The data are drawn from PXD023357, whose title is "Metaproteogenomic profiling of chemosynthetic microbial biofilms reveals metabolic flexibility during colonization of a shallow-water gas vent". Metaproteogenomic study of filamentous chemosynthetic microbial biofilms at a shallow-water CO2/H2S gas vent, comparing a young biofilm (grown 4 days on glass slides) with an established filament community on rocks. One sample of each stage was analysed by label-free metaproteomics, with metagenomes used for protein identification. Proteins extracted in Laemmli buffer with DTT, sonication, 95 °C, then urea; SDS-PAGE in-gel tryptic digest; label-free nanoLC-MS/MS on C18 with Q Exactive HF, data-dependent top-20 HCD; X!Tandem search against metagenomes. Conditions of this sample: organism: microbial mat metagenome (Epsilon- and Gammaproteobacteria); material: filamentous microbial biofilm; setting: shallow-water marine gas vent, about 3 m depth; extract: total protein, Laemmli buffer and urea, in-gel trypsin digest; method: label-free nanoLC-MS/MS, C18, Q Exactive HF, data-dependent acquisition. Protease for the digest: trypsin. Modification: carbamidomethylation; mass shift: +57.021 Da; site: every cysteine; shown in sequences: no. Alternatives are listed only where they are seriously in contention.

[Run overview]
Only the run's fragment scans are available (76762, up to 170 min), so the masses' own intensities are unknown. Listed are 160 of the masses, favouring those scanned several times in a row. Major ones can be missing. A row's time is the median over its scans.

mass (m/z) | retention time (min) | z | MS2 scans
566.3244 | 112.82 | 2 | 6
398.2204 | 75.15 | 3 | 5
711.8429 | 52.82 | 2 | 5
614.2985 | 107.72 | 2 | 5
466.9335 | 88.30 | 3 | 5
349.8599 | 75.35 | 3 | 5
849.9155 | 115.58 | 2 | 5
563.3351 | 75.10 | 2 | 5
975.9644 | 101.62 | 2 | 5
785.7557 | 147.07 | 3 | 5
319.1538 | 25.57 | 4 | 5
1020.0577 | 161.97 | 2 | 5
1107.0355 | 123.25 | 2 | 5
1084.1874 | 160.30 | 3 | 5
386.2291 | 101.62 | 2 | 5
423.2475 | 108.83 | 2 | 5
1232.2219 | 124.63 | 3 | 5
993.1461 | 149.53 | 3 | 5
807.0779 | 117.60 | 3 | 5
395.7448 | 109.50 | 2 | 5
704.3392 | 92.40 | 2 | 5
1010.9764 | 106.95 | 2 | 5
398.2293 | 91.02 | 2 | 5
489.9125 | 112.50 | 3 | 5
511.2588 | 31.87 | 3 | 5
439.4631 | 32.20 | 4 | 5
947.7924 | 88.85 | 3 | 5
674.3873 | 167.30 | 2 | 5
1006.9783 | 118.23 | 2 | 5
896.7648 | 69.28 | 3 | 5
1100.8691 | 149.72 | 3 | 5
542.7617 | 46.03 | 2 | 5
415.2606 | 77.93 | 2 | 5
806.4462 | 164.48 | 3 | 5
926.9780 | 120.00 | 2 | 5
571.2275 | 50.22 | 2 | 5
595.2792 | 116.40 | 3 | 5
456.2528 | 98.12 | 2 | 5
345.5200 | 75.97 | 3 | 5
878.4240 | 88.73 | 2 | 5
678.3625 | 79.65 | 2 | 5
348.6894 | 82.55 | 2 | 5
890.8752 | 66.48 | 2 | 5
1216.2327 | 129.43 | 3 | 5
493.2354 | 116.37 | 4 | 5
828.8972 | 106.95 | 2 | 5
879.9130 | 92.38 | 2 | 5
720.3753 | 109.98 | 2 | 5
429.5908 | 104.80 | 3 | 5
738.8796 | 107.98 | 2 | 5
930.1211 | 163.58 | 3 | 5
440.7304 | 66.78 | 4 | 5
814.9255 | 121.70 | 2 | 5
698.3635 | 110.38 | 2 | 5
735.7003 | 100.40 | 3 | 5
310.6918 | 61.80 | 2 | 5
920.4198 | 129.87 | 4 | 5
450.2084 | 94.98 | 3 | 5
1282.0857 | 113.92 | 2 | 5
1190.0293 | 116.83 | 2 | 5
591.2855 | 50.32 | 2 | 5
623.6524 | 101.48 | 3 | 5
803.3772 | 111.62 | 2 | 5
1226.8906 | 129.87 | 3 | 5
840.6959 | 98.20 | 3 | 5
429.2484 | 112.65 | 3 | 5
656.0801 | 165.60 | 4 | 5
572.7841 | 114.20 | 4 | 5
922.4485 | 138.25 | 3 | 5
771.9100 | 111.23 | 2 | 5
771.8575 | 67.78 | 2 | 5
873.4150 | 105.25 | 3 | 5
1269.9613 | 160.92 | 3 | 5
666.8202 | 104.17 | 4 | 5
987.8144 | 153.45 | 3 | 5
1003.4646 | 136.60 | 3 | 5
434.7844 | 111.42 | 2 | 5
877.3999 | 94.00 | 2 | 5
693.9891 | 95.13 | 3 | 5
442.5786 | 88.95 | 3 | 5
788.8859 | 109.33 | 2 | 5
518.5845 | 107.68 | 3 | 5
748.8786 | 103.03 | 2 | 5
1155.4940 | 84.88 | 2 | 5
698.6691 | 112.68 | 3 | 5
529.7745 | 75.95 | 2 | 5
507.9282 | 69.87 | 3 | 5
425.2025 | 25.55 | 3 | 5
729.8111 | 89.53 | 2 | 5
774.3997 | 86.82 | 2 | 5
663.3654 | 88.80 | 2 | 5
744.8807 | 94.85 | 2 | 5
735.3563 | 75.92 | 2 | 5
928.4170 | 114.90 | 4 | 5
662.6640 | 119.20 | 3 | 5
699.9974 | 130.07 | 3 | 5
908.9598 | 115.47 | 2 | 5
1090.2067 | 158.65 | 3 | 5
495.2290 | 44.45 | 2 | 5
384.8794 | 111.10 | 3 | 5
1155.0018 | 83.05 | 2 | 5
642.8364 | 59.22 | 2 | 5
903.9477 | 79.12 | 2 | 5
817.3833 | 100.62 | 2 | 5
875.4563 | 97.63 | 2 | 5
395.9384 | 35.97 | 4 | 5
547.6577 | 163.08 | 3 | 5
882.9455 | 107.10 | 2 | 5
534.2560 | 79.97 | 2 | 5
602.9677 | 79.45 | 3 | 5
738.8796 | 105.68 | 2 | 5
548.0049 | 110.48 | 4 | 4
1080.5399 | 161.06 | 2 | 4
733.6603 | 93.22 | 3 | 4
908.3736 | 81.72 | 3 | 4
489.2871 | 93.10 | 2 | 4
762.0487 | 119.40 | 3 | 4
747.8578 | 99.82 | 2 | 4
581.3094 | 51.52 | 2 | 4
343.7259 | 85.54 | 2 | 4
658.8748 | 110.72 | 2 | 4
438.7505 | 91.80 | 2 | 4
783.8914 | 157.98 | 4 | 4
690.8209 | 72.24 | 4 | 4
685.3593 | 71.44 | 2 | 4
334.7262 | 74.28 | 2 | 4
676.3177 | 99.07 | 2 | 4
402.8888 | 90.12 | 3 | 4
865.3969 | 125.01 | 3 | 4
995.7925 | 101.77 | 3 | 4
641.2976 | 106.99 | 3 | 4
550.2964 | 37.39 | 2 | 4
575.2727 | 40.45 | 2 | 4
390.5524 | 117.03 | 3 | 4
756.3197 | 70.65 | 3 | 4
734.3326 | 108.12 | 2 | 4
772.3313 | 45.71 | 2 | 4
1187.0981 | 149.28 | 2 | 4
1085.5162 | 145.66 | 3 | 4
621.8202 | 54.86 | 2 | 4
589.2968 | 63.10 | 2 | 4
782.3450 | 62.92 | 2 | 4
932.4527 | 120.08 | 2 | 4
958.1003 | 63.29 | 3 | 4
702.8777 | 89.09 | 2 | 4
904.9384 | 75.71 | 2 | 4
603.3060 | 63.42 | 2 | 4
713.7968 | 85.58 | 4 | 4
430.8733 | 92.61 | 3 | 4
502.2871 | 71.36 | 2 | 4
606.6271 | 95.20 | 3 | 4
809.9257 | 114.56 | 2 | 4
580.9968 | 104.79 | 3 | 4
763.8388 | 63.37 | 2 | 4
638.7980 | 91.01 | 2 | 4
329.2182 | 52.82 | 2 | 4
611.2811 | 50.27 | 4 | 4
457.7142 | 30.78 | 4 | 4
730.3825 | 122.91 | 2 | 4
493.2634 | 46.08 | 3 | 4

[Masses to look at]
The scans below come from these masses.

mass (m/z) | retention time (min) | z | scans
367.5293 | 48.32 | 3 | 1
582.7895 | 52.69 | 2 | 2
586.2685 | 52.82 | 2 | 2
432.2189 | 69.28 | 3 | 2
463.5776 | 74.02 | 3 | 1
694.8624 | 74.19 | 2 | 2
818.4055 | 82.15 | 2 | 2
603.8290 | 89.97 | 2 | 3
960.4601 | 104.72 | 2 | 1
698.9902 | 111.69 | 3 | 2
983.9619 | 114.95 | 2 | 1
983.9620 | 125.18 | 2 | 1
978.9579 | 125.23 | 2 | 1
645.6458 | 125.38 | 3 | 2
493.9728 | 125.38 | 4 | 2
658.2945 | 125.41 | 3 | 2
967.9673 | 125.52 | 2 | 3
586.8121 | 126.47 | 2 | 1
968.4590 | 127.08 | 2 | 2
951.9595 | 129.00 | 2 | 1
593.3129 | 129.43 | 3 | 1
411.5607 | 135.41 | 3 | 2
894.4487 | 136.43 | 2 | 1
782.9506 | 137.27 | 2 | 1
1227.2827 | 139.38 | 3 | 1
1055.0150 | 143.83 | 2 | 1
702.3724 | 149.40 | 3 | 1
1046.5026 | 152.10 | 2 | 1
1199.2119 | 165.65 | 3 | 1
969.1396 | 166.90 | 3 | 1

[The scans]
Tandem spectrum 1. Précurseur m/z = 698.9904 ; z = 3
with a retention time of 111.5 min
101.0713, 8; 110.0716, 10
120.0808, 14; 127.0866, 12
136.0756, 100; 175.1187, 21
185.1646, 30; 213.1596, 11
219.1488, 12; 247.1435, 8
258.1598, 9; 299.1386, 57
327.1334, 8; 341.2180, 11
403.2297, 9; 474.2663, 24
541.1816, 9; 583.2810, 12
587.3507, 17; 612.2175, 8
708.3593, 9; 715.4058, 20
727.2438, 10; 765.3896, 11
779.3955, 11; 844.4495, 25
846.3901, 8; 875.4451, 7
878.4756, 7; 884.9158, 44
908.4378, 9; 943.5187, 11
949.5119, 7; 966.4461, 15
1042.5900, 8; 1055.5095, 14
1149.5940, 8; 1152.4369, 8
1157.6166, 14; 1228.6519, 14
Potential peptides: {"YYGGCEHVDVAEQLAIDR": 0.90, "YYGGCEHVDAVEQLAIDR": 0.05}
These differ by one swap of neighbours.
Fragment ions, taking the likeliest candidate: 175.1187 -> y1 | 403.2297 -> y3 | 474.2663 -> y4 | 587.3507 -> y5 | 715.4058 -> y6 | 844.4495 -> y7 | 1228.6519 -> y11 | 884.9158 -> y16^2+ | 966.4461 -> y17^2+ | 327.1334 -> b2 | 299.1386 -> a2 | 101.0713 -> imm Q | 110.0716 -> imm H | 136.0756 -> imm Y
Looks chimeric with: FVEAAIAYEVQR, 2+, precursor 698.36. Ions: 247.1435 -> b2 | 765.3896 -> y6 | 878.4756 -> y7 | 949.5119 -> y8 | 1149.5940 -> y10

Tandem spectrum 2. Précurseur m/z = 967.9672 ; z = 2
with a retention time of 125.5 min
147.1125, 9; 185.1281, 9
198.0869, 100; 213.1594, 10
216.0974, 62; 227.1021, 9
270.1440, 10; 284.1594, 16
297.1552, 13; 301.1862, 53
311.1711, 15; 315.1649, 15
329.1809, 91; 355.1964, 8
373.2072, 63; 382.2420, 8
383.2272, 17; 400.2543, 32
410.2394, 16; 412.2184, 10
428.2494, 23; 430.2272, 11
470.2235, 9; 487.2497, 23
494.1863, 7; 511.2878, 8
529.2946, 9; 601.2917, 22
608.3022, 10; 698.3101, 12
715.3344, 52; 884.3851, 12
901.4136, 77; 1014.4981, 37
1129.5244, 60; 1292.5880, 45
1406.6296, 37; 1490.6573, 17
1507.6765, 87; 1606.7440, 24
Potential peptides: {"GSALVTNYDIWNNNPEK": 0.99}
Fragment ions: 147.1125 -> y1 | 373.2072 -> y3 | 487.2497 -> y4 | 601.2917 -> y5 | 715.3344 -> y6 | 901.4136 -> y7 | 1014.4981 -> y8 | 1129.5244 -> y9 | 1292.5880 -> y10 | 1406.6296 -> y11 | 1507.6765 -> y12 | 1606.7440 -> y13 | 216.0974 -> b3 | 329.1809 -> b4 | 428.2494 -> b5 | 529.2946 -> b6 | 355.1964 -> y3-H2O | 470.2235 -> y4-NH3 | 698.3101 -> y6-NH3 | 884.3851 -> y7-NH3 | 1490.6573 -> y12-NH3 | 198.0869 -> b3-H2O | 311.1711 -> b4-H2O | 410.2394 -> b5-H2O | 511.2878 -> b6-H2O | 301.1862 -> a4 | 400.2543 -> a5 | 185.1281 -> int(AL) | 213.1594 -> int(LV) | 227.1021 -> int(PE) | 297.1552 -> int(VTN-H2O) | 315.1649 -> int(VTN) | 494.1863 -> int(TNYD)

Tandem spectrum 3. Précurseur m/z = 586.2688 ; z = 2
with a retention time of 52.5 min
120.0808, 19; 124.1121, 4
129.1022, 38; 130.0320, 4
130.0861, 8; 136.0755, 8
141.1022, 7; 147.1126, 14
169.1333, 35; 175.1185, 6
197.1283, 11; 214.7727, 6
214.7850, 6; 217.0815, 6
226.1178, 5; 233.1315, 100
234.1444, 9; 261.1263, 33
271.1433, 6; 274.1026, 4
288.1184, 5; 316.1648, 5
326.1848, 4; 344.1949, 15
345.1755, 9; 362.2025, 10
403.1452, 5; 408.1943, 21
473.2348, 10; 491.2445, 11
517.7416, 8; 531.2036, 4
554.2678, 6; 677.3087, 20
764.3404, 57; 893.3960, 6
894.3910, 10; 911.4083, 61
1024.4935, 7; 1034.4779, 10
Potential peptides: {"M[+15.9949]LFSGEEQSK": 0.99}
Fragment ions: 147.1126 -> y1 | 234.1444 -> y2 | 362.2025 -> y3 | 491.2445 -> y4 | 677.3087 -> y6 | 764.3404 -> y7 | 911.4083 -> y8 | 1024.4935 -> y9 | 261.1263 -> b2 | 408.1943 -> b3 | 129.1022 -> y1-H2O | 130.0861 -> y1-NH3 | 344.1949 -> y3-H2O | 345.1755 -> y3-NH3 | 473.2348 -> y4-H2O | 893.3960 -> y8-H2O | 197.1283 -> b2-CH4SO | 233.1315 -> a2 | 554.2678 -> precursor-CH4SO^2+ | 274.1026 -> int(SGE) | 403.1452 -> int(SGEE) | 120.0808 -> imm F

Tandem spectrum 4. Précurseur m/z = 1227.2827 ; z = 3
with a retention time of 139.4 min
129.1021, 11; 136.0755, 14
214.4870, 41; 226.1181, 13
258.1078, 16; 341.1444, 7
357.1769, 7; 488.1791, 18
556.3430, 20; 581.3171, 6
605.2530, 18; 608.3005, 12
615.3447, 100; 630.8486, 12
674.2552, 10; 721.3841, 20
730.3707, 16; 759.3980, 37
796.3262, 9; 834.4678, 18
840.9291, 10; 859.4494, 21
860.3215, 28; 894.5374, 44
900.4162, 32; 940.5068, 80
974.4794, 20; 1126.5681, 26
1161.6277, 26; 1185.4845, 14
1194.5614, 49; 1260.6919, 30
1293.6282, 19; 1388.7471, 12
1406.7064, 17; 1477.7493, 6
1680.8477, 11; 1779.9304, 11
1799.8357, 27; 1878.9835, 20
Potential peptides: {"IIDEHIIGGNVVDEYVIPEQMWGEAIDPATQVK with an M+1 precursor": 0.55}
Fragment ions: 1799.8357 -> y16 | 608.3005 -> b5 | 721.3841 -> b6 | 834.4678 -> b7 | 1161.6277 -> b11 | 581.3171 -> b11^2+ | 1260.6919 -> b12 | 630.8486 -> b12^2+ | 129.1021 -> y1-H2O | 258.1078 -> int(GEA) | 136.0755 -> imm Y

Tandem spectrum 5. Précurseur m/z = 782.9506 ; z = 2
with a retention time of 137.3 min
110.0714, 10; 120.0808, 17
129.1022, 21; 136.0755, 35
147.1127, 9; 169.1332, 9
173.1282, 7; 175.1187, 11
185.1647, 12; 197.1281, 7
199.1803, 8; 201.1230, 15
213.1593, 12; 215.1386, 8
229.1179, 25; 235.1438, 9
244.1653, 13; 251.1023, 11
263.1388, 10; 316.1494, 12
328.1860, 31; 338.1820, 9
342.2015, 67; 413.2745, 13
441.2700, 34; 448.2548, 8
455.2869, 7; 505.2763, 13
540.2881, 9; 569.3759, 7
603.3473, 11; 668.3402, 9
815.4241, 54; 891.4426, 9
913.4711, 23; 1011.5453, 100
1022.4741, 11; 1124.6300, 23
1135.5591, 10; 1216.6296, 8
Potential peptides: {"IDLVLPVPDSGVAAAK": 0.90}
Fragment ions: 147.1127 -> y1 | 603.3473 -> y7 | 815.4241 -> y9 | 1011.5453 -> y11 | 1124.6300 -> y12 | 229.1179 -> b2 | 342.2015 -> b3 | 441.2700 -> b4 | 129.1022 -> y1-H2O | 201.1230 -> a2 | 413.2745 -> a4 | 169.1332 -> int(PV-CO) | 185.1647 -> int(LV-CO) | 197.1281 -> int(PV) | 213.1593 -> int(LV) | 328.1860 -> int(DLV)

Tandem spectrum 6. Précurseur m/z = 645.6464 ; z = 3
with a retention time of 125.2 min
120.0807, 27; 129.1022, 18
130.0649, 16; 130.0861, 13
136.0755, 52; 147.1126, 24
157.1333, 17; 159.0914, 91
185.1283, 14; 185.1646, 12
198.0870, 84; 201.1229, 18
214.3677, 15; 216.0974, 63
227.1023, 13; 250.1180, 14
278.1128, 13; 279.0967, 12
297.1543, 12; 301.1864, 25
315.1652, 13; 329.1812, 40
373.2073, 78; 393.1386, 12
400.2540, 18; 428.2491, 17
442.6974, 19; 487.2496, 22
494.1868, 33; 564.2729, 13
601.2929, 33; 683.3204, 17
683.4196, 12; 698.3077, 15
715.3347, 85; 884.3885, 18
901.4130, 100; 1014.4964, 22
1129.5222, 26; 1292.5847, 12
Same neutral mass as scan 2, at another charge and at about the same time. Shared peaks include scan 2's y3, y4, y5, y6, y7, y8, y9 and y10.
Potential peptides: {"GSALVTNYDIWNNNPEK": 0.99}
Fragment ions: 147.1126 -> y1 | 373.2073 -> y3 | 487.2496 -> y4 | 601.2929 -> y5 | 715.3347 -> y6 | 901.4130 -> y7 | 1014.4964 -> y8 | 1129.5222 -> y9 | 1292.5847 -> y10 | 216.0974 -> b3 | 329.1812 -> b4 | 428.2491 -> b5 | 129.1022 -> y1-H2O | 130.0861 -> y1-NH3 | 698.3077 -> y6-NH3 | 884.3885 -> y7-NH3 | 442.6974 -> y7-NH3^2+ | 198.0870 -> b3-H2O | 301.1864 -> a4 | 400.2540 -> a5 | 157.1333 -> int(AL-CO) | 185.1283 -> int(AL) | 201.1229 -> int(VT) | 227.1023 -> int(PE) | 250.1180 -> int(NY-CO) | 278.1128 -> int(NY) | 279.0967 -> int(YD) | 297.1543 -> int(VTN-H2O) | 315.1652 -> int(VTN) | 393.1386 -> int(NYD) | 494.1868 -> int(TNYD) | 136.0755 -> imm Y | 159.0914 -> imm W

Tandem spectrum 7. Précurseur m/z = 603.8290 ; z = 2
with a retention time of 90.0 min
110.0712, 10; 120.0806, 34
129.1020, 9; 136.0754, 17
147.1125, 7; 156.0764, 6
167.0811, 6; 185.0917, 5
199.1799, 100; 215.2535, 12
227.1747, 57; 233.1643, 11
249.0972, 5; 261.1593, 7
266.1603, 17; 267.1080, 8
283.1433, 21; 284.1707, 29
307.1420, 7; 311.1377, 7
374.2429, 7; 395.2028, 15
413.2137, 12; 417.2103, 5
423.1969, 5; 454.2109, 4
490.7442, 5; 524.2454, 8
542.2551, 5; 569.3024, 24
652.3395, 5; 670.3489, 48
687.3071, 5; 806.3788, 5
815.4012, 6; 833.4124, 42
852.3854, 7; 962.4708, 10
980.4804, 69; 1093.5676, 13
Potential peptides: {"ILFYTGVEHK": 0.99}
Fragment ions: 147.1125 -> y1 | 284.1707 -> y2 | 413.2137 -> y3 | 569.3024 -> y5 | 670.3489 -> y6 | 833.4124 -> y7 | 417.2103 -> y7^2+ | 980.4804 -> y8 | 490.7442 -> y8^2+ | 1093.5676 -> y9 | 227.1747 -> b2 | 374.2429 -> b3 | 129.1020 -> y1-H2O | 266.1603 -> y2-H2O | 395.2028 -> y3-H2O | 652.3395 -> y6-H2O | 815.4012 -> y7-H2O | 962.4708 -> y8-H2O | 199.1799 -> a2 | 233.1643 -> int(LF-CO) | 249.0972 -> int(EH-H2O) | 261.1593 -> int(LF) | 267.1080 -> int(EH) | 283.1433 -> int(FY-CO) | 311.1377 -> int(FY) | 423.1969 -> int(GVEH) | 110.0712 -> imm H | 120.0806 -> imm F | 136.0754 -> imm Y

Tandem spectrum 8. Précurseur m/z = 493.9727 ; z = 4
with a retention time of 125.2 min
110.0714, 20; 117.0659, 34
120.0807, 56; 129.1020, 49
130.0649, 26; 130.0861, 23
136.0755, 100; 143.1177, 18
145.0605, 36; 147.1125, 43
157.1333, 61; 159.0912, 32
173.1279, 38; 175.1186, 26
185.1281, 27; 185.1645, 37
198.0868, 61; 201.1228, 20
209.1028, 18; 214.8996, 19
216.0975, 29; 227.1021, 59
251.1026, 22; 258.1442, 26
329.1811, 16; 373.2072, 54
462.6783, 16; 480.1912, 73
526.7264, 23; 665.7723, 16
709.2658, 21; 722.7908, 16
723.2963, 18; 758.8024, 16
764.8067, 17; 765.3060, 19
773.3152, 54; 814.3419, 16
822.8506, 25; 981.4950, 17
Against scan 2, the neutral mass is about 37.94 Da heavier. The peaks in common include scan 2's b3, b4, y1 and y3.
Potential peptides: {"GSALVTNYDIWNNNPEK and a calcium ion in place of two protons (+37.947 Da), position not fixed by the fragments": 0.90}
Fragment ions: 147.1125 -> y1 | 373.2072 -> y3 | 665.7723 -> y10^2+ | 722.7908 -> y11^2+ | 773.3152 -> y12^2+ | 822.8506 -> y13^2+ | 145.0605 -> b2 | 216.0975 -> b3 | 329.1811 -> b4 | 129.1020 -> y1-H2O | 130.0861 -> y1-NH3 | 258.1442 -> y2-H2O | 764.8067 -> y12-NH3^2+ | 814.3419 -> y13-NH3^2+ | 198.0868 -> b3-H2O | 117.0659 -> a2 | 157.1333 -> int(AL-CO) | 173.1279 -> int(VT-CO) | 185.1281 -> int(AL) | 201.1228 -> int(VT) | 227.1021 -> int(PE) | 136.0755 -> imm Y | 159.0912 -> imm W | 723.2963 -> y11^2+ iso1 | 765.3060 -> y12-NH3^2+ iso1

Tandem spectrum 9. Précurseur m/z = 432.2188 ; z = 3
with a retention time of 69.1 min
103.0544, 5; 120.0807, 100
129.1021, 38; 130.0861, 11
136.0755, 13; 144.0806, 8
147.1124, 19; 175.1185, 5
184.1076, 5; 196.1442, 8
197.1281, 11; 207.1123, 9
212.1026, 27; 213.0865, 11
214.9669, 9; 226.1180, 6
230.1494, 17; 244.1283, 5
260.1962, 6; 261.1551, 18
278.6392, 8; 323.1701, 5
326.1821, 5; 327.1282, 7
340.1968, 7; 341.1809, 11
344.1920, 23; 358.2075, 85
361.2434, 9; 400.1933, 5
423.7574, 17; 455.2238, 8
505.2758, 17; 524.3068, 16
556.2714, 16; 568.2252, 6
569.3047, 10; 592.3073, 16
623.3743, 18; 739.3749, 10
Potential peptides: {"SK[+14.0157]NPDFSFPNK": 0.85}
Fragment ions: 147.1124 -> y1 | 261.1551 -> y2 | 358.2075 -> y3 | 505.2758 -> y4 | 592.3073 -> y5 | 739.3749 -> y6 | 230.1494 -> b2 | 344.1920 -> b3 | 556.2714 -> b5 | 278.6392 -> b5^2+ | 129.1021 -> y1-H2O | 130.0861 -> y1-NH3 | 244.1283 -> y2-NH3 | 340.1968 -> y3-H2O | 341.1809 -> y3-NH3 | 326.1821 -> b3-H2O | 184.1076 -> int(NP-CO) | 212.1026 -> int(NP) | 213.0865 -> int(PD) | 327.1282 -> int(NPD) | 120.0807 -> imm F

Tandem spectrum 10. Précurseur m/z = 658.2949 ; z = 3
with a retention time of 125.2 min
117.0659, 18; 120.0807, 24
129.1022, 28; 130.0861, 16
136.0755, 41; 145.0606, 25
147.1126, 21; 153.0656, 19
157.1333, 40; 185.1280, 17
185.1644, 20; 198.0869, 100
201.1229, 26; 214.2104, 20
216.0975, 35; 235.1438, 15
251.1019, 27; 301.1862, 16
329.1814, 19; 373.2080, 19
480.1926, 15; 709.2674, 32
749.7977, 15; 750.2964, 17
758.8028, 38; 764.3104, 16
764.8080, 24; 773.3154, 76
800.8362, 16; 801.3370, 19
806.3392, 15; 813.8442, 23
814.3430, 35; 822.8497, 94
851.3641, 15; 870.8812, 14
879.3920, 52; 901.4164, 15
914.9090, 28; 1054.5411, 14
Potential peptides: {"GSALVTNYDIWNNNPEK plus a calcium ion in place of two protons (+37.947 Da), site not determined": 0.40}
Fragment ions: 147.1126 -> y1 | 373.2080 -> y3 | 901.4164 -> y7 | 773.3154 -> y12^2+ | 822.8497 -> y13^2+ | 879.3920 -> y14^2+ | 914.9090 -> y15^2+ | 145.0606 -> b2 | 216.0975 -> b3 | 329.1814 -> b4 | 129.1022 -> y1-H2O | 130.0861 -> y1-NH3 | 764.3104 -> y12-H2O^2+ | 764.8080 -> y12-NH3^2+ | 813.8442 -> y13-H2O^2+ | 814.3430 -> y13-NH3^2+ | 870.8812 -> y14-NH3^2+ | 198.0869 -> b3-H2O | 117.0659 -> a2 | 301.1862 -> a4 | 157.1333 -> int(AL-CO) | 185.1280 -> int(AL) | 201.1229 -> int(VT) | 136.0755 -> imm Y

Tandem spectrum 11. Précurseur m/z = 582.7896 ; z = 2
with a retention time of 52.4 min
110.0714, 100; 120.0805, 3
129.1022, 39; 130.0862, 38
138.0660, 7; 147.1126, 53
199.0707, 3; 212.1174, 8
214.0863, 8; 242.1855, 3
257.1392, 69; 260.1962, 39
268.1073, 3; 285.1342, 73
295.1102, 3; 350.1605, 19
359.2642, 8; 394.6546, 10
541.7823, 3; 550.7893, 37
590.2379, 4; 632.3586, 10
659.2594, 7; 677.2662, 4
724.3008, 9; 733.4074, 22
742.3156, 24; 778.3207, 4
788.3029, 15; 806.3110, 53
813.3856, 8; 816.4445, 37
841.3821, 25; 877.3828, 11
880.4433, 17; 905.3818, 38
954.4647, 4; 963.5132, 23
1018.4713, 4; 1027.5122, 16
Potential peptides: {"HFM[+15.9949]TGSEVLK": 0.99}
Fragment ions: 147.1126 -> y1 | 260.1962 -> y2 | 359.2642 -> y3 | 632.3586 -> y6 | 733.4074 -> y7 | 880.4433 -> y8 | 1027.5122 -> y9 | 285.1342 -> b2 | 590.2379 -> b5 | 677.2662 -> b6 | 806.3110 -> b7 | 905.3818 -> b8 | 1018.4713 -> b9 | 129.1022 -> y1-H2O | 130.0862 -> y1-NH3 | 242.1855 -> y2-H2O | 816.4445 -> y8-CH4SO | 963.5132 -> y9-CH4SO | 659.2594 -> b6-H2O | 742.3156 -> b7-CH4SO | 788.3029 -> b7-H2O | 394.6546 -> b7-H2O^2+ | 841.3821 -> b8-CH4SO | 954.4647 -> b9-CH4SO | 257.1392 -> a2 | 778.3207 -> a7 | 877.3828 -> a8 | 550.7893 -> precursor-CH4SO^2+ | 295.1102 -> int(FM[+15.9949]) | 110.0714 -> imm H | 120.0805 -> imm F

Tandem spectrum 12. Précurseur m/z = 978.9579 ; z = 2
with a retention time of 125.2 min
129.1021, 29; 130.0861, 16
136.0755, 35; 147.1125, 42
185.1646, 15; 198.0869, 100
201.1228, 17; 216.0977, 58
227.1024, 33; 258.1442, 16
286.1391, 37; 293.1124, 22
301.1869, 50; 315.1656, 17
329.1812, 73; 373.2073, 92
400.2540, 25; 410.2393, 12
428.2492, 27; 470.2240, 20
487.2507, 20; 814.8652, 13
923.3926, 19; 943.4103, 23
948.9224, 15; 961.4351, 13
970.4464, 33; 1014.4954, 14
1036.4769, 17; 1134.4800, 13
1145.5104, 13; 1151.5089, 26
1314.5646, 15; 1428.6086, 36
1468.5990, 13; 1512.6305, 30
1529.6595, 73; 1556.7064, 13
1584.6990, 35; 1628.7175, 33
Relative to scan 2, the neutral mass is about 21.98 Da heavier. Shared peaks include scan 2's b3, b4, b5, y1, y3, y4 and y8. Moved by the same mass: that scan's y9 to 1151.5089, y10 to 1314.5646, y11 to 1428.6086, y12 to 1529.6595, y13 to 1628.7175.
Potential peptides: {"GSALVTNYDIWNNNPEK, carrying a sodium ion in place of a proton (+21.982 Da) at an undetermined site": 0.90}
Fragment ions: 147.1125 -> y1 | 373.2073 -> y3 | 487.2507 -> y4 | 1014.4954 -> y8 | 1151.5089 -> y9 | 1314.5646 -> y10 | 1428.6086 -> y11 | 1529.6595 -> y12 | 1628.7175 -> y13 | 814.8652 -> y13^2+ | 216.0977 -> b3 | 329.1812 -> b4 | 428.2492 -> b5 | 943.4103 -> b9 | 1584.6990 -> b14 | 129.1021 -> y1-H2O | 130.0861 -> y1-NH3 | 258.1442 -> y2-H2O | 470.2240 -> y4-NH3 | 1134.4800 -> y9-NH3 | 1512.6305 -> y12-NH3 | 198.0869 -> b3-H2O | 410.2393 -> b5-H2O | 301.1869 -> a4 | 400.2540 -> a5 | 1556.7064 -> a14 | 970.4464 -> precursor-NH3^2+ | 201.1228 -> int(VT) | 227.1024 -> int(PE) | 315.1656 -> int(VTN) | 136.0755 -> imm Y

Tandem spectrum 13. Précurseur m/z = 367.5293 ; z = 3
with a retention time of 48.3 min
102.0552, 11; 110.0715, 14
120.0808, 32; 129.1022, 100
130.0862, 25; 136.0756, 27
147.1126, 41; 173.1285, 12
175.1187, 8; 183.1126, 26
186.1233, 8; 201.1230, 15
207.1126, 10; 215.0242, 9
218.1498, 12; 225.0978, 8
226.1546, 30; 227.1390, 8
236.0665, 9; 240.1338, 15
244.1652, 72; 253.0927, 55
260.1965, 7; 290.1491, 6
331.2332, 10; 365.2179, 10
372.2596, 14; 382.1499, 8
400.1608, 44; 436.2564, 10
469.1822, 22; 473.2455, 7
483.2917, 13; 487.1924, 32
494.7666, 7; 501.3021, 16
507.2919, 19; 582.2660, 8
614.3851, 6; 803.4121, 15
Potential peptides: {"DHFSLEKPK": 0.99}
Fragment ions: 147.1126 -> y1 | 244.1652 -> y2 | 372.2596 -> y3 | 501.3021 -> y4 | 614.3851 -> y5 | 253.0927 -> b2 | 400.1608 -> b3 | 487.1924 -> b4 | 129.1022 -> y1-H2O | 130.0862 -> y1-NH3 | 226.1546 -> y2-H2O | 227.1390 -> y2-NH3 | 483.2917 -> y4-H2O | 382.1499 -> b3-H2O | 469.1822 -> b4-H2O | 582.2660 -> b5-H2O | 225.0978 -> a2 | 173.1285 -> int(SL-CO) | 183.1126 -> int(SL-H2O) | 201.1230 -> int(SL) | 102.0552 -> imm E | 110.0715 -> imm H | 120.0808 -> imm F

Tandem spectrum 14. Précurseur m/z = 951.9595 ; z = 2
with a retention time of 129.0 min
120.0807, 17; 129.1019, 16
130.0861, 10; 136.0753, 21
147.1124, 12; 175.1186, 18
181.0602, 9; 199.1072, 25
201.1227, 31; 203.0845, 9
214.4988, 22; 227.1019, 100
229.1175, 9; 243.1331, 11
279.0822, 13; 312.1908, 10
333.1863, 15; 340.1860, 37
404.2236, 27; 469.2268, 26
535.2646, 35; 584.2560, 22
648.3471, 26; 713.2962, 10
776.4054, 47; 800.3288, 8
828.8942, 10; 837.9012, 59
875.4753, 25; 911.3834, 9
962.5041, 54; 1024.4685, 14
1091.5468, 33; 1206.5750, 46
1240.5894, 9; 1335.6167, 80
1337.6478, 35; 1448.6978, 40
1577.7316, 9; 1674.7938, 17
Potential peptides: {"EVPEIEDESVQIMASAR": 0.99}
Fragment ions: 175.1186 -> y1 | 333.1863 -> y3 | 404.2236 -> y4 | 535.2646 -> y5 | 648.3471 -> y6 | 776.4054 -> y7 | 875.4753 -> y8 | 962.5041 -> y9 | 1091.5468 -> y10 | 1206.5750 -> y11 | 1335.6167 -> y12 | 1448.6978 -> y13 | 1577.7316 -> y14 | 1674.7938 -> y15 | 837.9012 -> y15^2+ | 229.1175 -> b2 | 828.8942 -> y15-H2O^2+ | 201.1227 -> a2 | 199.1072 -> int(PE-CO) | 203.0845 -> int(MA) | 227.1019 -> int(PE) | 243.1331 -> int(EI) | 340.1860 -> int(PEI) | 469.2268 -> int(PEIE) | 584.2560 -> int(PEIED) | 713.2962 -> int(PEIEDE)

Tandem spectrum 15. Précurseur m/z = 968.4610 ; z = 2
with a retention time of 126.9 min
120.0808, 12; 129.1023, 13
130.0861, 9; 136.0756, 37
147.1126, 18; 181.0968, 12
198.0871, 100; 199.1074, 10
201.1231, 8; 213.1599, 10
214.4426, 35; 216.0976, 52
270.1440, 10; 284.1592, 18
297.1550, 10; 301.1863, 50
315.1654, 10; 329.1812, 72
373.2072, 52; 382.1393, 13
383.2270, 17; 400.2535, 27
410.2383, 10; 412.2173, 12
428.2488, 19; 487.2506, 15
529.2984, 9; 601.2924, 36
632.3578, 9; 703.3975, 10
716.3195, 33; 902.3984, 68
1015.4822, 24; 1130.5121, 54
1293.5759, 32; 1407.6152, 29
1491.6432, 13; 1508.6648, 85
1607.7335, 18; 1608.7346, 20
Compared with scan 2, this peptide measures about 0.99 Da heavier. Shared peaks include that scan's b3, b4, b5, b6, y1, y3, y4 and y5. Shifted by that mass: scan 2's y6 to 716.3195, y7 to 902.3984, y8 to 1015.4822, y9 to 1130.5121, y10 to 1293.5759.
Potential peptides: {"GSALVTNYDIWN[+0.9840]NNPEK": 0.95}
Fragment ions: 147.1126 -> y1 | 373.2072 -> y3 | 487.2506 -> y4 | 601.2924 -> y5 | 716.3195 -> y6 | 902.3984 -> y7 | 1015.4822 -> y8 | 1130.5121 -> y9 | 1293.5759 -> y10 | 1407.6152 -> y11 | 1508.6648 -> y12 | 1607.7335 -> y13 | 216.0976 -> b3 | 329.1812 -> b4 | 428.2488 -> b5 | 529.2984 -> b6 | 129.1023 -> y1-H2O | 130.0861 -> y1-NH3 | 1491.6432 -> y12-NH3 | 198.0871 -> b3-H2O | 410.2383 -> b5-H2O | 301.1863 -> a4 | 400.2535 -> a5 | 201.1231 -> int(VT) | 213.1599 -> int(LV) | 297.1550 -> int(VTN-H2O) | 315.1654 -> int(VTN) | 136.0756 -> imm Y | 1608.7346 -> y13 iso1

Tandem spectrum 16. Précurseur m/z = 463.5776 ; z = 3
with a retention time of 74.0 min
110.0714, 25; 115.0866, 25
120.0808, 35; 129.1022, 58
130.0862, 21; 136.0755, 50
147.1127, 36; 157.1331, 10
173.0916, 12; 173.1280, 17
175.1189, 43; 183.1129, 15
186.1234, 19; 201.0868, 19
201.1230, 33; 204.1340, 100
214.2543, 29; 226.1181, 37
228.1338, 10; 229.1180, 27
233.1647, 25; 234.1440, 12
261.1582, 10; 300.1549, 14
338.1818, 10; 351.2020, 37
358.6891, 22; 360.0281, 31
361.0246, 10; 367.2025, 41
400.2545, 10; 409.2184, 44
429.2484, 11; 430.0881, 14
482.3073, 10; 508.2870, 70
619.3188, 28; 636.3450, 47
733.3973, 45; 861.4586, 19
Potential peptides: {"VEAEVGAPQVAYR": 0.99}
Fragment ions: 175.1189 -> y1 | 338.1818 -> y2 | 409.2184 -> y3 | 508.2870 -> y4 | 636.3450 -> y5 | 733.3973 -> y6 | 367.2025 -> y6^2+ | 861.4586 -> y8 | 229.1180 -> b2 | 300.1549 -> b3 | 619.3188 -> y5-NH3 | 358.6891 -> y6-NH3^2+ | 201.1230 -> a2 | 173.0916 -> int(EA-CO) | 201.0868 -> int(EA) | 226.1181 -> int(PQ) | 228.1338 -> int(QV) | 136.0755 -> imm Y

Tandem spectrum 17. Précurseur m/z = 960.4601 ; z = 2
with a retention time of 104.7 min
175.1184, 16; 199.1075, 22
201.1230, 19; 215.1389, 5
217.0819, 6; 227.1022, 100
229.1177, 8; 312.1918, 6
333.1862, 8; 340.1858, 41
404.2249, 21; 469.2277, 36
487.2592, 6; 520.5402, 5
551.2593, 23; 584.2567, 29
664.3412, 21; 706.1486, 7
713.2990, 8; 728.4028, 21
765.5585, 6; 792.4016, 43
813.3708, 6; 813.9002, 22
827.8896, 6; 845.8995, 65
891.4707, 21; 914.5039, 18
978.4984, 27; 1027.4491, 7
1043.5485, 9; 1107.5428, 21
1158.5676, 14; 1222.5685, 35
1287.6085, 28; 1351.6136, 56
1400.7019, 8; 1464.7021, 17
Potential peptides: {"EVPEIEDESVQIM[+15.9949]ASAR with an M+1 precursor": 0.99}
Fragment ions: 175.1184 -> y1 | 333.1862 -> y3 | 404.2249 -> y4 | 551.2593 -> y5 | 664.3412 -> y6 | 792.4016 -> y7 | 891.4707 -> y8 | 978.4984 -> y9 | 1107.5428 -> y10 | 1222.5685 -> y11 | 1351.6136 -> y12 | 1464.7021 -> y13 | 845.8995 -> y15^2+ | 229.1177 -> b2 | 487.2592 -> y5-CH4SO | 728.4028 -> y7-CH4SO | 914.5039 -> y9-CH4SO | 1043.5485 -> y10-CH4SO | 1158.5676 -> y11-CH4SO | 1287.6085 -> y12-CH4SO | 1400.7019 -> y13-CH4SO | 813.9002 -> y15-CH4SO^2+ | 201.1230 -> a2 | 199.1075 -> int(PE-CO) | 217.0819 -> int(ES) | 227.1022 -> int(PE) | 340.1858 -> int(PEI) | 469.2277 -> int(PEIE) | 584.2567 -> int(PEIED) | 713.2990 -> int(PEIEDE)

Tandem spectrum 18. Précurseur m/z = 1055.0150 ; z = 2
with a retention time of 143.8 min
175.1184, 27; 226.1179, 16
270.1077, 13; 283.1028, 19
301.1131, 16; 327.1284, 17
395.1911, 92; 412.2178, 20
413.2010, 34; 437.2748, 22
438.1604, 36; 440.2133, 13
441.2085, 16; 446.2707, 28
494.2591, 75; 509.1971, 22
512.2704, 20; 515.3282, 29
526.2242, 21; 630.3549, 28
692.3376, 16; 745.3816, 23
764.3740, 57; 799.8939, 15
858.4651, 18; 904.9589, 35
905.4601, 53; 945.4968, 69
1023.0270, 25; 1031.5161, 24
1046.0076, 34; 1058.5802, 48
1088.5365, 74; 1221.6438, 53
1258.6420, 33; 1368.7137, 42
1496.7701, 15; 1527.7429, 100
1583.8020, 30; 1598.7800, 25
Potential peptides: {"QGDPGASQFYLSLDDNLLR": 0.99}
Fragment ions: 175.1184 -> y1 | 515.3282 -> y4 | 630.3549 -> y5 | 745.3816 -> y6 | 858.4651 -> y7 | 945.4968 -> y8 | 1058.5802 -> y9 | 1221.6438 -> y10 | 1368.7137 -> y11 | 1496.7701 -> y12 | 1583.8020 -> y13 | 904.9589 -> y16^2+ | 301.1131 -> b3 | 526.2242 -> b6 | 283.1028 -> b3-H2O | 438.1604 -> b5-NH3 | 509.1971 -> b6-NH3 | 1046.0076 -> precursor-H2O^2+ | 226.1179 -> int(PGA) | 270.1077 -> int(GDP) | 327.1284 -> int(GDPG) | 441.2085 -> int(PGASQ) | 905.4601 -> y16^2+ iso1

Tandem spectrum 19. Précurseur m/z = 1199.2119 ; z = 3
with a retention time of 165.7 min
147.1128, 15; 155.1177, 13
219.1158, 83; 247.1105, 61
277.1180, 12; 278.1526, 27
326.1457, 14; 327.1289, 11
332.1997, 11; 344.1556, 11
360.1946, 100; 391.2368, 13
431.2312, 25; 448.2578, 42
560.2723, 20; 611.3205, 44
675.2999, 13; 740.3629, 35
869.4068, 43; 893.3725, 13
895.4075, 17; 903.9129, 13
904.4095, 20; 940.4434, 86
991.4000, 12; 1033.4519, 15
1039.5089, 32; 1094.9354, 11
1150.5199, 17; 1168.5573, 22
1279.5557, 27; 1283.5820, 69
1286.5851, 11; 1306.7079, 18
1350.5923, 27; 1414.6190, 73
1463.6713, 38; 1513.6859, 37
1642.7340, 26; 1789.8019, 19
Potential peptides: unknown

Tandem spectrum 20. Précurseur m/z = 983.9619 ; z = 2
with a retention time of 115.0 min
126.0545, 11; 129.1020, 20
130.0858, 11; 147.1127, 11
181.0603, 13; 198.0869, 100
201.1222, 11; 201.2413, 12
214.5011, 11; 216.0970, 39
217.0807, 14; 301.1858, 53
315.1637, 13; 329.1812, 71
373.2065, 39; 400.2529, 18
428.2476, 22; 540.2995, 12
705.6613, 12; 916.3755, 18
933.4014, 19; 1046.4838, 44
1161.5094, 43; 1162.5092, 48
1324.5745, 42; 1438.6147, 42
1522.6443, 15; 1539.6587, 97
Relative to scan 2, the neutral mass is about 31.99 Da heavier. Shared peaks include scan 2's b3, b4, b5, y1 and y3. Shifted by that mass: that scan's y7 to 933.4014, y8 to 1046.4838, y9 to 1161.5094, y10 to 1324.5745, y11 to 1438.6147.
Potential peptides: {"GSALVTNYDIW[+31.9898]NNNPEK": 0.85}
Fragment ions: 147.1127 -> y1 | 373.2065 -> y3 | 933.4014 -> y7 | 1046.4838 -> y8 | 1161.5094 -> y9 | 1324.5745 -> y10 | 1438.6147 -> y11 | 1539.6587 -> y12 | 216.0970 -> b3 | 329.1812 -> b4 | 428.2476 -> b5 | 129.1020 -> y1-H2O | 130.0858 -> y1-NH3 | 916.3755 -> y7-NH3 | 1522.6443 -> y12-NH3 | 198.0869 -> b3-H2O | 301.1858 -> a4 | 400.2529 -> a5 | 201.1222 -> int(VT) | 315.1637 -> int(VTN) | 1162.5092 -> y9 iso1

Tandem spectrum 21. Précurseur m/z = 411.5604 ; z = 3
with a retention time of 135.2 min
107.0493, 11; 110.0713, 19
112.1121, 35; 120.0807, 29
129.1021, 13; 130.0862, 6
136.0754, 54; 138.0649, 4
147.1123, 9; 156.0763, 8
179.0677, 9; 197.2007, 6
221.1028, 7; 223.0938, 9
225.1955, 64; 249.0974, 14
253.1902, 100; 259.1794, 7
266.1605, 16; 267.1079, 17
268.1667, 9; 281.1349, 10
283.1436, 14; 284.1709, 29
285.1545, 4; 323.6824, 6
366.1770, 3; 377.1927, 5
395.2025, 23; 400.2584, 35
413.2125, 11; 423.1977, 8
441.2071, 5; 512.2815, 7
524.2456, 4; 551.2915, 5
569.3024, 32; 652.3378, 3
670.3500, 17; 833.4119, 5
Against scan 7, the neutral mass is about 26.02 Da heavier. Shared peaks include scan 7's y1, y2, y3, y5, y6 and y7. Shifted by that mass: that scan's b2 to 253.1902, b3 to 400.2584.
Potential peptides: {"[+26.0157]-ILFYTGVEHK": 0.90}
Fragment ions: 147.1123 -> y1 | 284.1709 -> y2 | 413.2125 -> y3 | 512.2815 -> y4 | 569.3024 -> y5 | 285.1545 -> y5^2+ | 670.3500 -> y6 | 833.4119 -> y7 | 253.1902 -> b2 | 400.2584 -> b3 | 129.1021 -> y1-H2O | 130.0862 -> y1-NH3 | 266.1605 -> y2-H2O | 395.2025 -> y3-H2O | 551.2915 -> y5-H2O | 652.3378 -> y6-H2O | 112.1121 -> a1 | 225.1955 -> a2 | 249.0974 -> int(EH-H2O) | 267.1079 -> int(EH) | 366.1770 -> int(VEH) | 423.1977 -> int(GVEH) | 110.0713 -> imm H | 120.0807 -> imm F | 136.0754 -> imm Y

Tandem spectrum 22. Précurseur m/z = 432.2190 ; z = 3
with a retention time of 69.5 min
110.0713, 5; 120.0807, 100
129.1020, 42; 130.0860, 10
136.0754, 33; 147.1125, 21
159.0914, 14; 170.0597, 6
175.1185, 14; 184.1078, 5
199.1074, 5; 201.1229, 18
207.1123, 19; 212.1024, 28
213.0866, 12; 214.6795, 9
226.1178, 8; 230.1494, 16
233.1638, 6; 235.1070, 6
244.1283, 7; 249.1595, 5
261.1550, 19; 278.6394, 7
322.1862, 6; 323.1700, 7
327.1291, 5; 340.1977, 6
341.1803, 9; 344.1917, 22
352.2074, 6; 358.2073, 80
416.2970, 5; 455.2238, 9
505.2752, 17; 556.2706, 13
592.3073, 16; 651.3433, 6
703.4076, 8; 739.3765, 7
The same precursor as scan 9 and at about the same time. Shared peaks include scan 9's b5, b5^2+, y1, y2, y3, y4, y5 and y6.
Potential peptides: {"SK[+14.0157]NPDFSFPNK": 0.85}
Fragment ions: 147.1125 -> y1 | 261.1550 -> y2 | 358.2073 -> y3 | 505.2752 -> y4 | 592.3073 -> y5 | 739.3765 -> y6 | 230.1494 -> b2 | 344.1917 -> b3 | 556.2706 -> b5 | 278.6394 -> b5^2+ | 129.1020 -> y1-H2O | 130.0860 -> y1-NH3 | 244.1283 -> y2-NH3 | 340.1977 -> y3-H2O | 341.1803 -> y3-NH3 | 184.1078 -> int(NP-CO) | 207.1123 -> int(FS-CO) | 212.1024 -> int(NP) | 213.0866 -> int(PD) | 235.1070 -> int(FS) | 327.1291 -> int(NPD) | 120.0807 -> imm F

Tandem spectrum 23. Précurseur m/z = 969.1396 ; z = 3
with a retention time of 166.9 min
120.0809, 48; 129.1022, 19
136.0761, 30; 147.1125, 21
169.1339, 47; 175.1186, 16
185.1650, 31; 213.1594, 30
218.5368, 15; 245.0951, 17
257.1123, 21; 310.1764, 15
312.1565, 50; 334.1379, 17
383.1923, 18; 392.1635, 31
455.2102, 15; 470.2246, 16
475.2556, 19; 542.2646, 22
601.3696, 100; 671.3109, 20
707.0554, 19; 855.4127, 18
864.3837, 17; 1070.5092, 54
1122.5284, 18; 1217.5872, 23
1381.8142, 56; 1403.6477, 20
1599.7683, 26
Potential peptides: {"IVFDIETDGQVSPVDAFTNALETMYK with an M+2 precursor": 0.90}
Fragment ions: 147.1125 -> y1 | 310.1764 -> y2 | 542.2646 -> y4 | 671.3109 -> y5 | 855.4127 -> y7 | 1070.5092 -> y9 | 1403.6477 -> y12 | 1599.7683 -> y14 | 213.1594 -> b2 | 475.2556 -> b4 | 1217.5872 -> b11 | 129.1022 -> y1-H2O | 185.1650 -> a2 | 312.1565 -> int(PVD) | 334.1379 -> int(DAF) | 383.1923 -> int(PVDA) | 120.0809 -> imm F | 136.0761 -> imm Y

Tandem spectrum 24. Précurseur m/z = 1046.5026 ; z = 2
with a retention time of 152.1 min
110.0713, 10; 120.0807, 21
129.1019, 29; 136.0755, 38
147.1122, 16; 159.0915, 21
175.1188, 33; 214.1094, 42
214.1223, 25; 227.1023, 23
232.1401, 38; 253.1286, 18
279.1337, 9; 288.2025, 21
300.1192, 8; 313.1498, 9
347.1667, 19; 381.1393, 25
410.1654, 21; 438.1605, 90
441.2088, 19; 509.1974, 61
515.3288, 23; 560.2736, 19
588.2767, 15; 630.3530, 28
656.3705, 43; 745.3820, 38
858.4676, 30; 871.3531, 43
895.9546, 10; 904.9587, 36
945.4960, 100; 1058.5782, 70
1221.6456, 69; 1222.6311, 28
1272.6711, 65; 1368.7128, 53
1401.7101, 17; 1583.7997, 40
Compared with scan 18, this peptide measures about 17.02 Da lighter. Shared peaks include scan 18's y6, y7, y8, y9, y10, y11, y13 and y16^2+. Shifted by that mass: scan 18's b6 to 509.1974.
Potential peptides: {"[-17.0265]-QGDPGASQFYLSLDDNLLR": 0.99}
Fragment ions: 175.1188 -> y1 | 288.2025 -> y2 | 515.3288 -> y4 | 630.3530 -> y5 | 745.3820 -> y6 | 858.4676 -> y7 | 945.4960 -> y8 | 1058.5782 -> y9 | 1221.6456 -> y10 | 1368.7128 -> y11 | 1583.7997 -> y13 | 904.9587 -> y16^2+ | 381.1393 -> b4 | 438.1605 -> b5 | 509.1974 -> b6 | 871.3531 -> b9 | 895.9546 -> y16-H2O^2+ | 410.1654 -> a5 | 313.1498 -> int(PGAS) | 441.2088 -> int(PGASQ) | 588.2767 -> int(PGASQF) | 120.0807 -> imm F | 136.0755 -> imm Y

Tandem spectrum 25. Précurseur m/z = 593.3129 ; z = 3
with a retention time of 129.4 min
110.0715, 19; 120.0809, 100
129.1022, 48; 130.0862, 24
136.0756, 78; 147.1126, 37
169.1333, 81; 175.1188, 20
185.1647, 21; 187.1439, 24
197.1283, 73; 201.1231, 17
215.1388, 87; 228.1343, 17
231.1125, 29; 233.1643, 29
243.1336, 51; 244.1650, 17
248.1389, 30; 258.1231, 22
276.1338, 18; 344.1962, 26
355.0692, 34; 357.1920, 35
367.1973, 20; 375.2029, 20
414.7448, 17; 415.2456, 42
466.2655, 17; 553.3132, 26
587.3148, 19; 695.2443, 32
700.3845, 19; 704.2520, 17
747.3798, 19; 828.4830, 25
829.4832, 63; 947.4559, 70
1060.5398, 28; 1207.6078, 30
Potential peptides: {"QFVPVFITENHVGYK": 0.99}
Fragment ions: 147.1126 -> y1 | 367.1973 -> y3 | 466.2655 -> y4 | 947.4559 -> y8 | 1060.5398 -> y9 | 1207.6078 -> y10 | 276.1338 -> b2 | 375.2029 -> b3 | 129.1022 -> y1-H2O | 130.0862 -> y1-NH3 | 258.1231 -> b2-H2O | 357.1920 -> b3-H2O | 553.3132 -> b5-H2O | 700.3845 -> b6-H2O | 248.1389 -> a2 | 587.3148 -> precursor-H2O^3+ | 169.1333 -> int(VP-CO) | 187.1439 -> int(IT-CO) | 197.1283 -> int(VP) | 215.1388 -> int(IT) | 344.1962 -> int(FVP) | 110.0715 -> imm H | 120.0809 -> imm F | 136.0756 -> imm Y

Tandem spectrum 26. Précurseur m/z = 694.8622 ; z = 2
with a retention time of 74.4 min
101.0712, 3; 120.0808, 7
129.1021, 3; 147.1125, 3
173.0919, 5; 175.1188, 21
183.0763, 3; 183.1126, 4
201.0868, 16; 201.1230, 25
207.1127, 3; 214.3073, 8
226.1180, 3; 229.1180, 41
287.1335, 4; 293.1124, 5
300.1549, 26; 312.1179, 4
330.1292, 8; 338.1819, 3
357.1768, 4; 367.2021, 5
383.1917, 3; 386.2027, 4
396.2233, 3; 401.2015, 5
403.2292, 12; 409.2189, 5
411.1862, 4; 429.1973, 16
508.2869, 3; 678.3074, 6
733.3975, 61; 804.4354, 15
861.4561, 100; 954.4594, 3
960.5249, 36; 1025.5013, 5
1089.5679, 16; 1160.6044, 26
The same neutral mass as scan 16, at another charge and at about the same time. Recurring here: scan 16's b3, y1, y2, y3, y4, y6, y6^2+ and y8.
Potential peptides: {"VEAEVGAPQVAYR": 0.99}
Fragment ions: 175.1188 -> y1 | 338.1819 -> y2 | 409.2189 -> y3 | 508.2869 -> y4 | 733.3975 -> y6 | 367.2021 -> y6^2+ | 804.4354 -> y7 | 861.4561 -> y8 | 960.5249 -> y9 | 1089.5679 -> y10 | 1160.6044 -> y11 | 229.1180 -> b2 | 300.1549 -> b3 | 429.1973 -> b4 | 411.1862 -> b4-H2O | 201.1230 -> a2 | 401.2015 -> a4 | 173.0919 -> int(EA-CO) | 183.0763 -> int(EA-H2O) | 201.0868 -> int(EA) | 226.1180 -> int(PQ) | 312.1179 -> int(EAE-H2O) | 330.1292 -> int(EAE) | 357.1768 -> int(AEVG) | 396.2233 -> int(APQV) | 101.0712 -> imm Q

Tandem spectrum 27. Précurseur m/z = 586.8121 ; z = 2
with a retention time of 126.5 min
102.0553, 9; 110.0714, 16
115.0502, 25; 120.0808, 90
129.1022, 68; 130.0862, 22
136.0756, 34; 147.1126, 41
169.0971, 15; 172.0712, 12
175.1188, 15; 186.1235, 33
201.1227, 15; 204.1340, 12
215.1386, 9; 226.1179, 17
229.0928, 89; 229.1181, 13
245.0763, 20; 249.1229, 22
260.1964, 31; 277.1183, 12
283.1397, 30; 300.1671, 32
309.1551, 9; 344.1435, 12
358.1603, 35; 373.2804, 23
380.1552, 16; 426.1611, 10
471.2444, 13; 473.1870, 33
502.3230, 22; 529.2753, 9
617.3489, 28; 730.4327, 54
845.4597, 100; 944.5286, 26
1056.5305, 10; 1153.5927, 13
Potential peptides: {"GGNVDLDELLK": 0.99}
Fragment ions: 147.1126 -> y1 | 260.1964 -> y2 | 373.2804 -> y3 | 502.3230 -> y4 | 617.3489 -> y5 | 730.4327 -> y6 | 845.4597 -> y7 | 944.5286 -> y8 | 115.0502 -> b2 | 229.0928 -> b3 | 129.1022 -> y1-H2O | 130.0862 -> y1-NH3 | 426.1611 -> b5-NH3 | 172.0712 -> int(GN) | 201.1227 -> int(DL-CO) | 229.1181 -> int(DL) | 245.0763 -> int(DE) | 344.1435 -> int(DLD) | 358.1603 -> int(LDE) | 471.2444 -> int(LDEL) | 473.1870 -> int(DLDE) | 102.0553 -> imm E

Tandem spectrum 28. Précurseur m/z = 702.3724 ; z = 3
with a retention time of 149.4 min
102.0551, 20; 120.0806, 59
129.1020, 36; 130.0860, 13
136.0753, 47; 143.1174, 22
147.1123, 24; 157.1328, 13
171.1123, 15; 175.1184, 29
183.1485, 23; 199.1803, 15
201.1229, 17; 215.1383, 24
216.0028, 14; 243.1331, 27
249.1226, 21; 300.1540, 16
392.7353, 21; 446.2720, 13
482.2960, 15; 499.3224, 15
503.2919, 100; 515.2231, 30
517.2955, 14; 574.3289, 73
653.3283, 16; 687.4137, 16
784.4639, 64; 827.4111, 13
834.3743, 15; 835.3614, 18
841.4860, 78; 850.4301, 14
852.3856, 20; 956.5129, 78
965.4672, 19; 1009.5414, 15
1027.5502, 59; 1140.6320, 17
Potential peptides: unknown

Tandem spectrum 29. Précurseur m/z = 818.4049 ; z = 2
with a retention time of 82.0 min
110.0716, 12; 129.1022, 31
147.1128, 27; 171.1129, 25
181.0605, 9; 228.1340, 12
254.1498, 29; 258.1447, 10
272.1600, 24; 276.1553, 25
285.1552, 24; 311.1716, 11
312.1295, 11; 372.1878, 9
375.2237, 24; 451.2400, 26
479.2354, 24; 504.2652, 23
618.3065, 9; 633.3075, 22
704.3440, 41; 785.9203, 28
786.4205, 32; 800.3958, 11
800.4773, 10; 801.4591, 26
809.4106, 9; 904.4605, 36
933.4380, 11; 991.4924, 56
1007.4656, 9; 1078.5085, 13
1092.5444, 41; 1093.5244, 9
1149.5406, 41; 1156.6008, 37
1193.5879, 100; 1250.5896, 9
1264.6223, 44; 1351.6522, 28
Potential peptides: {"IGNSATTSSIAEEVEK": 0.99}
Fragment ions: 147.1128 -> y1 | 276.1553 -> y2 | 375.2237 -> y3 | 504.2652 -> y4 | 633.3075 -> y5 | 704.3440 -> y6 | 904.4605 -> y8 | 991.4924 -> y9 | 1092.5444 -> y10 | 1193.5879 -> y11 | 1264.6223 -> y12 | 1351.6522 -> y13 | 171.1129 -> b2 | 285.1552 -> b3 | 372.1878 -> b4 | 129.1022 -> y1-H2O | 258.1447 -> y2-H2O | 800.3958 -> y7-NH3 | 254.1498 -> int(SIA-H2O) | 272.1600 -> int(SIA)

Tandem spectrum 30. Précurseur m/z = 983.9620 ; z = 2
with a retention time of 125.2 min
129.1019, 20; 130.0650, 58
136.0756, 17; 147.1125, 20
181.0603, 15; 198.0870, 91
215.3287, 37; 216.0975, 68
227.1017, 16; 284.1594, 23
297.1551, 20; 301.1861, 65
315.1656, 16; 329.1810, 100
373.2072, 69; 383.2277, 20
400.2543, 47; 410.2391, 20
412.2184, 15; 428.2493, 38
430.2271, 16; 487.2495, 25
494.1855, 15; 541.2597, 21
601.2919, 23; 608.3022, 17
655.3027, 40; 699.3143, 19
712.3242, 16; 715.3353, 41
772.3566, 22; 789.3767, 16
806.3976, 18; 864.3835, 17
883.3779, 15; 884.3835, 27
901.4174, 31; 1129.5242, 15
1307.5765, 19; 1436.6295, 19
Potential peptides: no peptide assigned

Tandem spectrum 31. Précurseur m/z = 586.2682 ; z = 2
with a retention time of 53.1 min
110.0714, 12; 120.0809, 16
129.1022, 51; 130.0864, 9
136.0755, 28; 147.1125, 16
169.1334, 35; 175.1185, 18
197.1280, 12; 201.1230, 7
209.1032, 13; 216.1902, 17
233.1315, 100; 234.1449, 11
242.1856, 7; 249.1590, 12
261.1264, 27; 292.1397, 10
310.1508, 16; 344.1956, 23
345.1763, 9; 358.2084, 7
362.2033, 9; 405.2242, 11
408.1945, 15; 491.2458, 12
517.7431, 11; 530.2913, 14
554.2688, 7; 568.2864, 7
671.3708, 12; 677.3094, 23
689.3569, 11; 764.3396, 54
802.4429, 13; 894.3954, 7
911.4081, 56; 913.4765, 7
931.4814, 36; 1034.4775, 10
Same precursor as scan 3. Recurring here: that scan's b3, y1, y2, y3, y4, y6, y7 and y8.
Potential peptides: {"M[+15.9949]LFSGEEQSK": 0.99}
Fragment ions: 147.1125 -> y1 | 234.1449 -> y2 | 362.2033 -> y3 | 491.2458 -> y4 | 677.3094 -> y6 | 764.3396 -> y7 | 911.4081 -> y8 | 261.1264 -> b2 | 408.1945 -> b3 | 129.1022 -> y1-H2O | 130.0864 -> y1-NH3 | 344.1956 -> y3-H2O | 345.1763 -> y3-NH3 | 197.1280 -> b2-CH4SO | 233.1315 -> a2 | 554.2688 -> precursor-CH4SO^2+ | 120.0809 -> imm F

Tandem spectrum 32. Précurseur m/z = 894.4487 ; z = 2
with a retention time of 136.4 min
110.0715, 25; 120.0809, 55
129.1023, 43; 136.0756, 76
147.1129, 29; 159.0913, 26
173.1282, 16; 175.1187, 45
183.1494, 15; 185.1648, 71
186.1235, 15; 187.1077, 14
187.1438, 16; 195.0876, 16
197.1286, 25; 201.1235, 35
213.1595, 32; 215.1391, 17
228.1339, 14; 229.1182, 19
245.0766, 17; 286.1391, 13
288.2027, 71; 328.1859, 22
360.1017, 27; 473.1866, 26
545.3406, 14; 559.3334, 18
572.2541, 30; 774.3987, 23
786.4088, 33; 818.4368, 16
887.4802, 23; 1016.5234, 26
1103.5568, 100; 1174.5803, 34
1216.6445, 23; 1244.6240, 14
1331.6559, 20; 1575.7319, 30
Potential peptides: {"VIDEDISEIEEIDLR": 0.99}
Fragment ions: 175.1187 -> y1 | 288.2027 -> y2 | 774.3987 -> y6 | 887.4802 -> y7 | 1016.5234 -> y8 | 1103.5568 -> y9 | 1216.6445 -> y10 | 1331.6559 -> y11 | 1575.7319 -> y13 | 213.1595 -> b2 | 328.1859 -> b3 | 572.2541 -> b5 | 185.1648 -> a2 | 173.1282 -> int(IS-CO) | 201.1235 -> int(IS) | 229.1182 -> int(ID) | 245.0766 -> int(DE) | 360.1017 -> int(DED) | 473.1866 -> int(IDED)

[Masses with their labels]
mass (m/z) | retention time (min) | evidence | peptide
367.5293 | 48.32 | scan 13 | DHFSLEKPK
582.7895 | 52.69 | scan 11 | HFM[+15.9949]TGSEVLK
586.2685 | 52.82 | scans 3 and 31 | M[+15.9949]LFSGEEQSK
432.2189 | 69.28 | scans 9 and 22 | SK[+14.0157]NPDFSFPNK
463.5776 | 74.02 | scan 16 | VEAEVGAPQVAYR
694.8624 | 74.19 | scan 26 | VEAEVGAPQVAYR
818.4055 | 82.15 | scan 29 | IGNSATTSSIAEEVEK
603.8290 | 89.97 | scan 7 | ILFYTGVEHK
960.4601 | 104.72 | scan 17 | EVPEIEDESVQIM[+15.9949]ASAR with an M+1 precursor
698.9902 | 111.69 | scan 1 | YYGGCEHVDVAEQLAIDR
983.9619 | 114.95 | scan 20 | GSALVTNYDIW[+31.9898]NNNPEK
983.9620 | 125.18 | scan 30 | unknown
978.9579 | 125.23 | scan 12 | GSALVTNYDIWNNNPEK + a sodium ion in place of a proton (+21.982 Da) (site open)
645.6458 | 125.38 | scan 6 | GSALVTNYDIWNNNPEK
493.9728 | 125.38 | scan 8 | GSALVTNYDIWNNNPEK and a calcium ion in place of two protons (+37.947 Da), position not fixed by the fragments
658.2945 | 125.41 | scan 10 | GSALVTNYDIWNNNPEK with a calcium ion in place of two protons (+37.947 Da) (unlocalised) (only a guess)
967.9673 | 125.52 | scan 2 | GSALVTNYDIWNNNPEK
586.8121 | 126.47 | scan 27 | GGNVDLDELLK
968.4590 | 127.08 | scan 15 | GSALVTNYDIWN[+0.9840]NNPEK
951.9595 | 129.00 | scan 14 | EVPEIEDESVQIMASAR
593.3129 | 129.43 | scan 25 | QFVPVFITENHVGYK
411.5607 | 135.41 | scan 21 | [+26.0157]-ILFYTGVEHK
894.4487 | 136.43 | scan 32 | VIDEDISEIEEIDLR
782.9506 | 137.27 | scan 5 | IDLVLPVPDSGVAAAK
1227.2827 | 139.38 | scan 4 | IIDEHIIGGNVVDEYVIPEQMWGEAIDPATQVK with an M+1 precursor (uncertain)
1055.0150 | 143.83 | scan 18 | QGDPGASQFYLSLDDNLLR
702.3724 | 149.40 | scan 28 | unknown
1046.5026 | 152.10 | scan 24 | [-17.0265]-QGDPGASQFYLSLDDNLLR
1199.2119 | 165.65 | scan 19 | unknown
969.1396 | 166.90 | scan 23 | IVFDIETDGQVSPVDAFTNALETMYK with an M+2 precursor